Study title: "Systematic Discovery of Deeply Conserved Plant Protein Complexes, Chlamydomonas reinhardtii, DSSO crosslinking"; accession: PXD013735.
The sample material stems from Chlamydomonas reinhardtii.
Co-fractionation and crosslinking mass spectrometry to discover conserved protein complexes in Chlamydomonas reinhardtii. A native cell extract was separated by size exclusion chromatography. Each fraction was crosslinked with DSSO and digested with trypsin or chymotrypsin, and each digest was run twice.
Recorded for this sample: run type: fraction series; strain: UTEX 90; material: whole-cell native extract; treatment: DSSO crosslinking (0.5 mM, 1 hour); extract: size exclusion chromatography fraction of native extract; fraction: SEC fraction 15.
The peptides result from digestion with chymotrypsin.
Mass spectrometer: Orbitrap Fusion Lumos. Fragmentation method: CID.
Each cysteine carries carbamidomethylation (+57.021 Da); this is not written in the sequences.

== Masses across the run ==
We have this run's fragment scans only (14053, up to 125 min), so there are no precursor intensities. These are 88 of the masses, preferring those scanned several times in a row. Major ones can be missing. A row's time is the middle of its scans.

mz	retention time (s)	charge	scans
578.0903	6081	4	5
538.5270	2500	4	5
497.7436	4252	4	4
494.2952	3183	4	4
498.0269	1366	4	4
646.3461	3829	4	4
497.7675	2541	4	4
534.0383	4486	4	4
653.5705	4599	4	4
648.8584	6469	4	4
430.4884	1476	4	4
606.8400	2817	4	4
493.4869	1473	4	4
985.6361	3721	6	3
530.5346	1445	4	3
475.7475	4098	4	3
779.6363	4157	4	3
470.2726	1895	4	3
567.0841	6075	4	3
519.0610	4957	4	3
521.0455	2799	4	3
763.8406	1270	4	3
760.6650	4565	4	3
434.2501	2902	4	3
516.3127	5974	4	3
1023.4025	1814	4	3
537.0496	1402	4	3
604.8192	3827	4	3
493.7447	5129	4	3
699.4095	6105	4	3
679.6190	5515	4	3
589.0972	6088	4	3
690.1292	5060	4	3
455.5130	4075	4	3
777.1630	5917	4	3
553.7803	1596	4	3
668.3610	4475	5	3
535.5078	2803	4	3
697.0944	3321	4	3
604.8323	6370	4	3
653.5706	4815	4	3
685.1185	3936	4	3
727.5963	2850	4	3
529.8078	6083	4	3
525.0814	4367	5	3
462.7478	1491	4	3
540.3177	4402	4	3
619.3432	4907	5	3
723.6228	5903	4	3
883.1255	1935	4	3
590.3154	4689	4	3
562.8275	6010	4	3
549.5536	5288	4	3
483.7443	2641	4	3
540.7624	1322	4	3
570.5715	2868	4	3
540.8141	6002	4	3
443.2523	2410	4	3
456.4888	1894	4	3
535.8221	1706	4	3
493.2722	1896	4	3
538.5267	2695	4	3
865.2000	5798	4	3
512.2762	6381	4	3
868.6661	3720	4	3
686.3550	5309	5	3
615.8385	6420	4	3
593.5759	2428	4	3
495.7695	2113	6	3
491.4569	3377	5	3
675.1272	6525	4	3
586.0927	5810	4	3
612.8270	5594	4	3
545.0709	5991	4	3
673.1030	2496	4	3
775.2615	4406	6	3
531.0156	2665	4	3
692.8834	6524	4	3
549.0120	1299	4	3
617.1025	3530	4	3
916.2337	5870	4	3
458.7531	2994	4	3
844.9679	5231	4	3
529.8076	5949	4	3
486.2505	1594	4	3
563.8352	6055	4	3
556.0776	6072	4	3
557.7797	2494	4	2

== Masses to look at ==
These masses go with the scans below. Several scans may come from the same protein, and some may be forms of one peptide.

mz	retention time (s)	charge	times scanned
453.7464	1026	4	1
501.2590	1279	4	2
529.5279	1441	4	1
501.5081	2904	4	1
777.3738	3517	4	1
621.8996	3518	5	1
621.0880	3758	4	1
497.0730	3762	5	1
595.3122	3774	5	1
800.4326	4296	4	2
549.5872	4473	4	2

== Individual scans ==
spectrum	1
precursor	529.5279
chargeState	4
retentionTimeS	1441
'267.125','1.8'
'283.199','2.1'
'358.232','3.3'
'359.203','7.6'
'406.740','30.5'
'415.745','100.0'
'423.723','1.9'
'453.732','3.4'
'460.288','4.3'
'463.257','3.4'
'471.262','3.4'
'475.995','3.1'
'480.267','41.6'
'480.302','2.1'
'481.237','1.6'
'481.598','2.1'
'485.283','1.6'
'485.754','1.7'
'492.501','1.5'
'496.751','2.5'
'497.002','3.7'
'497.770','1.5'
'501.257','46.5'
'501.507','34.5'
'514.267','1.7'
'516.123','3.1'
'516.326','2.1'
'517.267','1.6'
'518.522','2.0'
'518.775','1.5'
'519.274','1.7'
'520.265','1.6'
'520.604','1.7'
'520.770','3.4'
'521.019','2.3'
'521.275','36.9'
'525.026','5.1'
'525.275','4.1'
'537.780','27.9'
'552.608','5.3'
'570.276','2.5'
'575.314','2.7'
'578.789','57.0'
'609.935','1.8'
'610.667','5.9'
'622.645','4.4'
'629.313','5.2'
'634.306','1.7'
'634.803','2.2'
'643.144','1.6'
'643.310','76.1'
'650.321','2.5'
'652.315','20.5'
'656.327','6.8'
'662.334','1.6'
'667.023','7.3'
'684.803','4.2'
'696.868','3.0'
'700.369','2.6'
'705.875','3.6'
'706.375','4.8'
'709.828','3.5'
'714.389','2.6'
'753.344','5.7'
Fragment assignments: 460.288 -> y4; 575.314 -> y5; 415.745 -> y7(2+); 480.267 -> y8(2+); 537.780 -> y9(2+); 652.315 -> y11(2+); 709.828 -> y12(2+); 753.344 -> y13(2+); 501.257 -> y17(4+); 406.740 -> b7(2+); 521.275 -> b9(2+); 578.789 -> b10(2+); 643.310 -> b11(2+); 514.267 -> b13(3+); 552.608 -> b14(3+); 714.389 -> y6-NH3; 471.262 -> y8-H2O(2+); 480.302 -> b4-NH3; 570.276 -> b10-NH3(2+); 634.306 -> b11-H2O(2+); 634.803 -> b11-NH3(2+); 525.026 -> precursor-H2O(4+); 525.275 -> precursor-NH3(4+); 501.507 -> y17(4+) isotope
First choice: LRRALSDNDDEVRDRATL, 0.90
Source protein: Coatomer subunit gamma (CHLRE_06g310750v5, A0A2K3DRN1)

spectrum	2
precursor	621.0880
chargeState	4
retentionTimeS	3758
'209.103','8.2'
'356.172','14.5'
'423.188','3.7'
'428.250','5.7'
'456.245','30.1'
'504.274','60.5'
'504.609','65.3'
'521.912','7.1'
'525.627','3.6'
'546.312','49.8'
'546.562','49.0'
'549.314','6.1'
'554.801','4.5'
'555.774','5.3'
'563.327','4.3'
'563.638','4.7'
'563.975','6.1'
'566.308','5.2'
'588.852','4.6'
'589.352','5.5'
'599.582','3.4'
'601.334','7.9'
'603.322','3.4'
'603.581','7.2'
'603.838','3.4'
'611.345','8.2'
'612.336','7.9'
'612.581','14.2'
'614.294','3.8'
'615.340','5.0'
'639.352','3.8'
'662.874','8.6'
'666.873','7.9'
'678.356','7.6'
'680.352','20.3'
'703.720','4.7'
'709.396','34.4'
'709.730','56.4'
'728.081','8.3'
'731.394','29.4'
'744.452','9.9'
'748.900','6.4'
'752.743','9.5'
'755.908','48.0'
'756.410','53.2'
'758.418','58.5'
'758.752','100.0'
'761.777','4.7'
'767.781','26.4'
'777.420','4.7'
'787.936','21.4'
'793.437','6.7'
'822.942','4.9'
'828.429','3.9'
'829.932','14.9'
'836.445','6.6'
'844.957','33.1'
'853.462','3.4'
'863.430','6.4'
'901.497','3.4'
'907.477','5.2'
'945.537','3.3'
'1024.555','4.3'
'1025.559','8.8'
Fragment assignments: 549.314 -> y4; 678.356 -> y5; 777.420 -> y6; 666.873 -> y11(2+); 731.394 -> y12(2+); 787.936 -> y13(2+); 525.627 -> y13(3+); 844.957 -> y14(2+); 563.638 -> y14(3+); 901.497 -> y15(2+); 601.334 -> y15(3+); 639.352 -> y16(3+); 709.396 -> y18(3+); 758.418 -> y19(3+); 209.103 -> b2; 356.172 -> b3; 566.308 -> b5; 680.352 -> b6; 793.437 -> b7; 907.477 -> b8; 836.445 -> y14-NH3(2+); 563.975 -> y14(3+) isotope; 709.730 -> y18(3+) isotope; 758.752 -> y19(3+) isotope
First choice: AHFPININIENQGKKVEIRNF, 0.99
Source protein: Large ribosomal subunit protein uL6 alpha-beta domain-containing protein (CHLRE_12g494050v5, A8JDP4)

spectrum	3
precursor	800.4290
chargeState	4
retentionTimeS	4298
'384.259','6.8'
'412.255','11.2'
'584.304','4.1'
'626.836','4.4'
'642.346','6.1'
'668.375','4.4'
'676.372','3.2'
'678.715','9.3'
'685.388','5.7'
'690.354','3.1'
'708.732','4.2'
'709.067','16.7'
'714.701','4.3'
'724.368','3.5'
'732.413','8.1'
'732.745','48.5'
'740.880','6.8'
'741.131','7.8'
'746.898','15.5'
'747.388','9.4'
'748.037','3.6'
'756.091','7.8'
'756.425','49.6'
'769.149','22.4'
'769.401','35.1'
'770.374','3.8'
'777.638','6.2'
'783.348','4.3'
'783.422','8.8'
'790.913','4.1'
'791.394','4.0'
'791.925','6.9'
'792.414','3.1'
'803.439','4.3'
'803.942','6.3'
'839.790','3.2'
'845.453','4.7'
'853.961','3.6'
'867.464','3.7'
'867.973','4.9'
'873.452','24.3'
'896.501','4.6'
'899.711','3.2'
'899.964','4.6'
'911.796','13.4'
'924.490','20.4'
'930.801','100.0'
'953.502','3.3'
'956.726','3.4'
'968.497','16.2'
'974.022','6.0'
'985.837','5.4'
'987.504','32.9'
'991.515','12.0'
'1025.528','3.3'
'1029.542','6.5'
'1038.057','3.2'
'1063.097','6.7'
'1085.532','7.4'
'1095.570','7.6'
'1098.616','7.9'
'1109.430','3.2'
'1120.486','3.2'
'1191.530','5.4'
Fragment assignments: 690.354 -> y12(2+); 746.898 -> y13(2+); 803.439 -> y14(2+); 867.464 -> y15(2+); 924.490 -> y16(2+); 974.022 -> y17(2+); 1038.057 -> y18(2+); 1095.570 -> y19(2+); 991.515 -> y27(3+); 896.501 -> b9; 626.836 -> b12(2+); 676.372 -> b13(2+); 853.961 -> b16(2+); 783.422 -> b22(3+); 1029.542 -> y18-NH3(2+); 845.453 -> b16-NH3(2+); 803.942 -> y14(2+) isotope; 867.973 -> y15(2+) isotope
First choice: ILDGRVAGNIDQVNQILEVGSRQEGARKY, 0.90
Source protein: COP9 signalosome complex subunit 2 (CHLRE_01g030800v5, A0A2K3E6P1)

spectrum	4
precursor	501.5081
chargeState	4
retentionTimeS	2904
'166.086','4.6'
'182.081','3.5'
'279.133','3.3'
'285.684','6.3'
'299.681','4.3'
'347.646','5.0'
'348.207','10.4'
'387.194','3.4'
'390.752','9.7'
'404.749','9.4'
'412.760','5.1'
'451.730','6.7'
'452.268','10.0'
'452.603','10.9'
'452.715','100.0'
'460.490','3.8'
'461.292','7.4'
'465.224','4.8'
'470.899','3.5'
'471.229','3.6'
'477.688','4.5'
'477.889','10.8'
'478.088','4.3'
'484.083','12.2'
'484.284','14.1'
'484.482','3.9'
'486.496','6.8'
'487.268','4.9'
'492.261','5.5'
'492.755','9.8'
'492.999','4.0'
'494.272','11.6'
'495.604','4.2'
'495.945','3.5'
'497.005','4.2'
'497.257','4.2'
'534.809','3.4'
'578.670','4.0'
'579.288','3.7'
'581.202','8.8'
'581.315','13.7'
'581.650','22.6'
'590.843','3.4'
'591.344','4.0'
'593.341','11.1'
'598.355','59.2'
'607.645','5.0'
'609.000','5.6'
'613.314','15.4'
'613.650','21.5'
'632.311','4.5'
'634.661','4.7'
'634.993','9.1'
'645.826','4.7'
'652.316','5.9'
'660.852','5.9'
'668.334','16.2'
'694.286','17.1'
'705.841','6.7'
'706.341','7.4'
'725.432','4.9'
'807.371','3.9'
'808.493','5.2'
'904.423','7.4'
Fragment assignments: 166.086 -> y1; 494.272 -> y4; 593.341 -> y5; 581.315 -> y16(3+); 634.661 -> y17(3+); 632.311 -> b12(2+); 705.841 -> b13(2+); 470.899 -> b13(3+); 613.314 -> b17(3+); 497.005 -> precursor-H2O(4+); 497.257 -> precursor-NH3(4+); 471.229 -> b13(3+) isotope; 581.650 -> y16(3+) isotope; 613.650 -> b17(3+) isotope; 634.993 -> y17(3+) isotope; 706.341 -> b13(2+) isotope
First choice: TCSRGSTKTLGNFVRATF, 0.90
Source protein: Small ribosomal subunit protein uS5 (CHLRE_01g039250v5, A0A2K3E794)

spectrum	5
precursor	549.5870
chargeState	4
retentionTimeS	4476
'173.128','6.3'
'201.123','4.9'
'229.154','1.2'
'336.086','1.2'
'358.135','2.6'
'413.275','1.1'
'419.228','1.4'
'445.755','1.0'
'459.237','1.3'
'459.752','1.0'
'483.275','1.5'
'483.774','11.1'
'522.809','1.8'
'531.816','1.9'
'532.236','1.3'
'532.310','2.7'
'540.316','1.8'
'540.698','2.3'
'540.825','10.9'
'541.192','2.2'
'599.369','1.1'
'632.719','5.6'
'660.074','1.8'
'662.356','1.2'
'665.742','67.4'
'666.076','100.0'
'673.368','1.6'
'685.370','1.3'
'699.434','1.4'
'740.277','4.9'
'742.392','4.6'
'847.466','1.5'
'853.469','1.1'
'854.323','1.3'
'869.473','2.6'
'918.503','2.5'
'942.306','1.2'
Fragment assignments: 632.719 -> y18(3+); 665.742 -> y19(3+); 201.123 -> b2; 532.310 -> b11(2+); 540.316 -> b5-NH3; 173.128 -> a2; 666.076 -> y19(3+) isotope
First choice: TVVTRPPGAIATGKIVNILKF, 0.60; alternatively none of these, 0.40
Source protein: Coatomer subunit gamma (CHLRE_06g310750v5, A0A2K3DRN1), if the peptide is right

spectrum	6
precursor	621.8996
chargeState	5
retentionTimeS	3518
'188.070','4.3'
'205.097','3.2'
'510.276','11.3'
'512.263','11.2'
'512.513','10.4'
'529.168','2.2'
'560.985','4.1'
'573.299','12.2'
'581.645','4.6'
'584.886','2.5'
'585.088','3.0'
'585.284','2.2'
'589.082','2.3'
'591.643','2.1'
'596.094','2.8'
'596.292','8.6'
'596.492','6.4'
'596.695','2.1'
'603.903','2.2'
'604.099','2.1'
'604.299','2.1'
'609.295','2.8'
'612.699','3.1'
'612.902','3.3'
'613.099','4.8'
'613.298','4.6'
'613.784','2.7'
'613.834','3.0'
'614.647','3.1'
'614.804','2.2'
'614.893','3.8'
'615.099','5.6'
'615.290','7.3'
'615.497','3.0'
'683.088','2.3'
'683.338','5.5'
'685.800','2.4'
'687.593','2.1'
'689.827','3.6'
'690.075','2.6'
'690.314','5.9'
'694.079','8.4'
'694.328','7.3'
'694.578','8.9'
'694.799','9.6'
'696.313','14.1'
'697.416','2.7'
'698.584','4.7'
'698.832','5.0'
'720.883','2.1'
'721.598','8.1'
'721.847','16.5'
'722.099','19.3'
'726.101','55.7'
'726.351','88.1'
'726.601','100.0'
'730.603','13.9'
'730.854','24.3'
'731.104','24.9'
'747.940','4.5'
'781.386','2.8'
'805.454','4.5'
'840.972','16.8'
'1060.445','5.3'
Fragment assignments: 205.097 -> y1; 510.276 -> y8(2+); 596.292 -> y10(2+); 573.299 -> y15(3+); 596.094 -> y26(5+); 1060.445 -> b9; 694.799 -> b12(2+); 696.313 -> b19(3+); 685.800 -> b12-H2O(2+)
First choice: EACTQARNEGRDLAREGGDVIRSACKW, 0.60; alternatively none of these, 0.40
Source protein: Ribulose bisphosphate carboxylase large chain (rbcL, P00877), if the peptide is right

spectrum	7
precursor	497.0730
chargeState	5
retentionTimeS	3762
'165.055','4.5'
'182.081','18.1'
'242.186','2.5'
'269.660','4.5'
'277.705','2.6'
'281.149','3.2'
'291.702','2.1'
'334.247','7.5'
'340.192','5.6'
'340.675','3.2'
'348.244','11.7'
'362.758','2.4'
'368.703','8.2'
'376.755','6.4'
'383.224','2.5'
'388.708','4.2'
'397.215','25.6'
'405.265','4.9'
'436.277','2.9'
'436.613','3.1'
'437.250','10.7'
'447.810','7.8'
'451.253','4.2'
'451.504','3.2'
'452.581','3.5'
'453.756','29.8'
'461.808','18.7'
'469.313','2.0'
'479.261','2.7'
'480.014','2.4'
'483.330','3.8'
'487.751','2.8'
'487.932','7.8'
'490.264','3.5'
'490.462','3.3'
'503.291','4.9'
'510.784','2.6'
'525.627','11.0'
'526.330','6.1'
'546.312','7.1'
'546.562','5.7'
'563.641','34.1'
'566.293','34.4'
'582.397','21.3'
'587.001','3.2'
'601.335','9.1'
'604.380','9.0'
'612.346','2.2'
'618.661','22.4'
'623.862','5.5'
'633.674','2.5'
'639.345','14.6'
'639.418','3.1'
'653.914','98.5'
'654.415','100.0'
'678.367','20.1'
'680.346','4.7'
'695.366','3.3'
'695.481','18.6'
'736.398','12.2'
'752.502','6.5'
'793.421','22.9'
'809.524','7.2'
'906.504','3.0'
The same neutral mass as scan 2, at another charge and at about the same time. The peaks in common include scan 2's b6, b7, y5, y13(3+), y14(3+), y15(3+) and y16(3+).
Fragment assignments: 678.367 -> y5; 487.932 -> y12(3+); 525.627 -> y13(3+); 563.641 -> y14(3+); 601.335 -> y15(3+); 639.345 -> y16(3+); 680.346 -> b6; 340.675 -> b6(2+); 793.421 -> b7; 397.215 -> b7(2+); 510.784 -> b9(2+); 388.708 -> b7-NH3(2+); 566.293 -> b10-H2O(2+)
First choice: AHFPININIENQGKKVEIRNF, 0.70; alternatively PKAEAAAPVAAAPATPHAEVKKERA, 0.05; alternatively none of these, 0.25
Different peptides fit this precursor.
Source protein: Large ribosomal subunit protein uL6 alpha-beta domain-containing protein (CHLRE_12g494050v5, A8JDP4), if the peptide is right

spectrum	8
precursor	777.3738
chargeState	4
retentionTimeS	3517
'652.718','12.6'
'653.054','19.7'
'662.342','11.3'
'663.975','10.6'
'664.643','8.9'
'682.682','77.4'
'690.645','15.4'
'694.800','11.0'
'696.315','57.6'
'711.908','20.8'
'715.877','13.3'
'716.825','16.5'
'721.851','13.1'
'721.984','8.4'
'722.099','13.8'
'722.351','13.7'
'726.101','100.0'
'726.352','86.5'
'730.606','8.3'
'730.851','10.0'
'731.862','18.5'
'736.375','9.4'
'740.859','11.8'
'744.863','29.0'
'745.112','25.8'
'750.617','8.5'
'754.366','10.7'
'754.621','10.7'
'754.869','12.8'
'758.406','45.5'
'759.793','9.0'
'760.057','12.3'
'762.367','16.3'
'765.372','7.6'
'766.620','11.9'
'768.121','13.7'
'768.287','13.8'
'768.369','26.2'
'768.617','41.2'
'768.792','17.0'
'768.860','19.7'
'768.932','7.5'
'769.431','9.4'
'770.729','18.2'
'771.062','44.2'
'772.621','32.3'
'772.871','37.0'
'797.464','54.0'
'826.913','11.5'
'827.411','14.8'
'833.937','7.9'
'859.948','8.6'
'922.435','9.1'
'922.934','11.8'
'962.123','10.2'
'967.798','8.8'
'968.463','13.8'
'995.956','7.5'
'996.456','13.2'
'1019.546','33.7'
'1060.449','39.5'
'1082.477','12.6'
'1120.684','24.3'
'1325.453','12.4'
Fragment assignments: 1019.546 -> y8; 682.682 -> y18(3+); 744.863 -> y26(4+); 1060.449 -> b9; 694.800 -> b12(2+); 696.315 -> b19(3+); 967.798 -> b26(3+); 772.621 -> precursor-H2O(4+); 772.871 -> precursor-NH3(4+); 745.112 -> y26(4+) isotope
First choice: EACTQARNEGRDLAREGGDVIRSACKW picked at isotope +1, 0.60; alternatively none of these, 0.40
Source protein: Ribulose bisphosphate carboxylase large chain (rbcL, P00877), if the peptide is right

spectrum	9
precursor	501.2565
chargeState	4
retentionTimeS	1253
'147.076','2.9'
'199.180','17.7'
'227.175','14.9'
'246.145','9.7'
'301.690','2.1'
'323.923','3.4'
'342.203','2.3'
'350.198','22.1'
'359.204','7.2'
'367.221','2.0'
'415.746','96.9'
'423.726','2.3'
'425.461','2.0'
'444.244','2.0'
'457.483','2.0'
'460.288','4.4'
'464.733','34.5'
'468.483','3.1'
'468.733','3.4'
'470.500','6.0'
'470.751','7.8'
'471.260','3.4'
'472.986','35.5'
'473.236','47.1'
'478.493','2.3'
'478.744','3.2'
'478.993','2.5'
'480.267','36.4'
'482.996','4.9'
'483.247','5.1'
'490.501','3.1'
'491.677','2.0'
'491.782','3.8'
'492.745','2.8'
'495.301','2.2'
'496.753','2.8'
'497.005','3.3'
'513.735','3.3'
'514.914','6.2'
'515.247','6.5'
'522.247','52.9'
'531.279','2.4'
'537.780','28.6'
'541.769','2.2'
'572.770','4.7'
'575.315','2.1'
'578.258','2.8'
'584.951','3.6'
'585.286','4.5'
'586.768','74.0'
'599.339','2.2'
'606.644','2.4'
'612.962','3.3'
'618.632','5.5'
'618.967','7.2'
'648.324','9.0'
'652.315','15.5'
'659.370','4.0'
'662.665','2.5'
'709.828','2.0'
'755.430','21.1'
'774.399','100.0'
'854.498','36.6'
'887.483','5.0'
Relative to scan 1, the neutral mass is about 113.09 Da lighter. Shared peaks include that scan's y4, y5, y7(2+), y8(2+), y9(2+), y11(2+) and y12(2+). Moved by the same mass, divided by the ion's charge: that scan's b7(2+) to 350.198 (b6(2+) here), b9(2+) to 464.733 (b8(2+) here), b10(2+) to 522.247 (b9(2+) here), b11(2+) to 586.768 (b10(2+) here), b14(3+) to 514.914 (b13(3+) here).
Fragment assignments: 460.288 -> y4; 575.315 -> y5; 415.746 -> y7(2+); 480.267 -> y8(2+); 537.780 -> y9(2+); 652.315 -> y11(2+); 709.828 -> y12(2+); 350.198 -> b6(2+); 464.733 -> b8(2+); 522.247 -> b9(2+); 586.768 -> b10(2+); 514.914 -> b13(3+); 471.260 -> y8-H2O(2+); 367.221 -> b3-NH3; 513.735 -> b9-NH3(2+); 578.258 -> b10-NH3(2+); 496.753 -> precursor-H2O(4+); 497.005 -> precursor-NH3(4+); 515.247 -> b13(3+) isotope
First choice: RRALSDNDDEVRDRATL, 0.90
Source protein: Coatomer subunit gamma (CHLRE_06g310750v5, A0A2K3DRN1)

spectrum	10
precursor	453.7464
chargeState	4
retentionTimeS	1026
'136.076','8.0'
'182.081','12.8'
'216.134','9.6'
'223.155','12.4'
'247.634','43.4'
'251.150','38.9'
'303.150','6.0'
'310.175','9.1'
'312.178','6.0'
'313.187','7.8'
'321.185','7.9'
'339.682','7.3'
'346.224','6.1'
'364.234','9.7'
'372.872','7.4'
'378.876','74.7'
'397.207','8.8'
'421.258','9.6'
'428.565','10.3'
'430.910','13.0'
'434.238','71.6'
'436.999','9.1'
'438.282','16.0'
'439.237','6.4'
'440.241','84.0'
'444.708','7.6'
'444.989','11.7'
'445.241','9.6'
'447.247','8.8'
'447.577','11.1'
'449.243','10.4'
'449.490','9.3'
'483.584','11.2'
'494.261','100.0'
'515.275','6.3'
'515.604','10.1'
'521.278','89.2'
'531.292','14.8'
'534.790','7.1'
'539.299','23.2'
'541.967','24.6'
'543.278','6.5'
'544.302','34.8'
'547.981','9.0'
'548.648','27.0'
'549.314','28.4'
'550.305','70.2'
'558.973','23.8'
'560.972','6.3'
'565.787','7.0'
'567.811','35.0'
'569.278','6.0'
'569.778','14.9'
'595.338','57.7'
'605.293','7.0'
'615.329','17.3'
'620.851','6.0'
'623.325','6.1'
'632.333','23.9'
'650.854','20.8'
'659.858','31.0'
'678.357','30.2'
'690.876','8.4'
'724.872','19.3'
Fragment assignments: 182.081 -> y1; 310.175 -> y2; 397.207 -> y3; 494.261 -> y4; 247.634 -> y4(2+); 539.299 -> y9(2+); 567.811 -> y10(2+); 378.876 -> y10(3+); 632.333 -> y11(2+); 724.872 -> y13(2+); 483.584 -> y13(3+); 521.278 -> y14(3+); 558.973 -> y15(3+); 251.150 -> b2; 364.234 -> b3; 421.258 -> b4; 549.314 -> b5; 678.357 -> b6; 339.682 -> b6(2+); 531.292 -> b10(2+); 595.338 -> b11(2+); 659.858 -> b12(2+); 440.241 -> b12(3+); 544.302 -> b15(3+); 605.293 -> y5-H2O; 303.150 -> y5-H2O(2+); 623.325 -> y11-H2O(2+); 346.224 -> b3-H2O; 650.854 -> b12-H2O(2+); 223.155 -> a2; 449.243 -> precursor-H2O(4+); 449.490 -> precursor-NH3(4+); 216.134 -> internal-SK; 313.187 -> internal-PSK; 136.076 -> Imm-Y
First choice: HLLGQEGPKTKEPSKY, 0.99
Source protein: Coatomer subunit gamma (CHLRE_06g310750v5, A0A2K3DRN1)

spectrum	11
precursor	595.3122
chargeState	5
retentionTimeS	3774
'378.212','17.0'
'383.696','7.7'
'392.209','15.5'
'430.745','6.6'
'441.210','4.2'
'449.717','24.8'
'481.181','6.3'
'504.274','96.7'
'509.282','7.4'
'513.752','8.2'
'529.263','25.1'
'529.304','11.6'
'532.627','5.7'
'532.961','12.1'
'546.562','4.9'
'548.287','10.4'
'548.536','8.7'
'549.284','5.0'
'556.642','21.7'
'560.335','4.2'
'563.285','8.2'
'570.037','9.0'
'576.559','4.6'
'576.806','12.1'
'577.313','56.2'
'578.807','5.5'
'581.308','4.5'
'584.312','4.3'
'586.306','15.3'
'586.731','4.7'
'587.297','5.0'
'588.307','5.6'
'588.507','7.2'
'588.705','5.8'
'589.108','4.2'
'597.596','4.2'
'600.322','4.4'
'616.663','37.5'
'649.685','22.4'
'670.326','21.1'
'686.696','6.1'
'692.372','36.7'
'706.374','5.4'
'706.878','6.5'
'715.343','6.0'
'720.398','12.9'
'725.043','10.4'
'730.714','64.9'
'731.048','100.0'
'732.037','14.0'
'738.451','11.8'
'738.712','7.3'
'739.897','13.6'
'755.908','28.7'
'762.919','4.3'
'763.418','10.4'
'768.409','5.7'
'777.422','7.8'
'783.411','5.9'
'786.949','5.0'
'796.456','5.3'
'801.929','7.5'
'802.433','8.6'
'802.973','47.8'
Relative to scan 3, the neutral mass is about 226.16 Da lighter. Shifted by that mass, divided by the ion's charge: that scan's b9 to 670.326 (b7 here), b12(2+) to 513.752 (b10(2+) here), b13(2+) to 563.285 (b11(2+) here).
Fragment assignments: 504.274 -> y8(2+); 616.663 -> y16(3+); 649.685 -> y17(3+); 692.372 -> y18(3+); 730.714 -> y19(3+); 768.409 -> y20(3+); 670.326 -> b7; 783.411 -> b8; 392.209 -> b8(2+); 449.717 -> b9(2+); 513.752 -> b10(2+); 563.285 -> b11(2+); 577.313 -> y5-NH3; 383.696 -> b8-NH3(2+); 441.210 -> b9-NH3(2+); 731.048 -> y19(3+) isotope
First choice: DGRVAGNIDQVNQILEVGSRQEGARKY, 0.60; alternatively none of these, 0.40
Source protein: COP9 signalosome complex subunit 2 (CHLRE_01g030800v5, A0A2K3E6P1), if the peptide is right

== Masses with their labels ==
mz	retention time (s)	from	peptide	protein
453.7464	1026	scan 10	HLLGQEGPKTKEPSKY	Coatomer subunit gamma (A0A2K3DRN1)
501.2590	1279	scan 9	RRALSDNDDEVRDRATL	Coatomer subunit gamma (A0A2K3DRN1)
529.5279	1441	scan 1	LRRALSDNDDEVRDRATL	Coatomer subunit gamma (A0A2K3DRN1)
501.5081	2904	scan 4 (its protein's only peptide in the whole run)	TCSRGSTKTLGNFVRATF	Small ribosomal subunit protein uS5 (A0A2K3E794) (rests on one peptide)
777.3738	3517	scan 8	EACTQARNEGRDLAREGGDVIRSACKW picked at isotope +1 (uncertain)	rbcL, if the peptide is right
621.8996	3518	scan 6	EACTQARNEGRDLAREGGDVIRSACKW (uncertain)	rbcL, if the peptide is right
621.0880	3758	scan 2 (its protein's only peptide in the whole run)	AHFPININIENQGKKVEIRNF	Large ribosomal subunit protein uL6 alpha-beta domain-containing protein (A8JDP4) (rests on one peptide)
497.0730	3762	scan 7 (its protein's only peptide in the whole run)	AHFPININIENQGKKVEIRNF (uncertain)	Large ribosomal subunit protein uL6 alpha-beta domain-containing protein (A8JDP4), if the peptide is right (rests on one peptide)
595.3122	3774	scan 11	DGRVAGNIDQVNQILEVGSRQEGARKY (uncertain)	COP9 signalosome complex subunit 2 (A0A2K3E6P1), if the peptide is right
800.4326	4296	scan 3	ILDGRVAGNIDQVNQILEVGSRQEGARKY	COP9 signalosome complex subunit 2 (A0A2K3E6P1)
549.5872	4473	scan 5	TVVTRPPGAIATGKIVNILKF (uncertain)	Coatomer subunit gamma (A0A2K3DRN1), if the peptide is right

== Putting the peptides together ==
- Scans 1, 9 and 10: 3 peptides of Coatomer subunit gamma (CHLRE_06g310750v5, A0A2K3DRN1). These scans cover residues 472-487 and 528-545 of its 899 residues. Scan 5 may belong here too.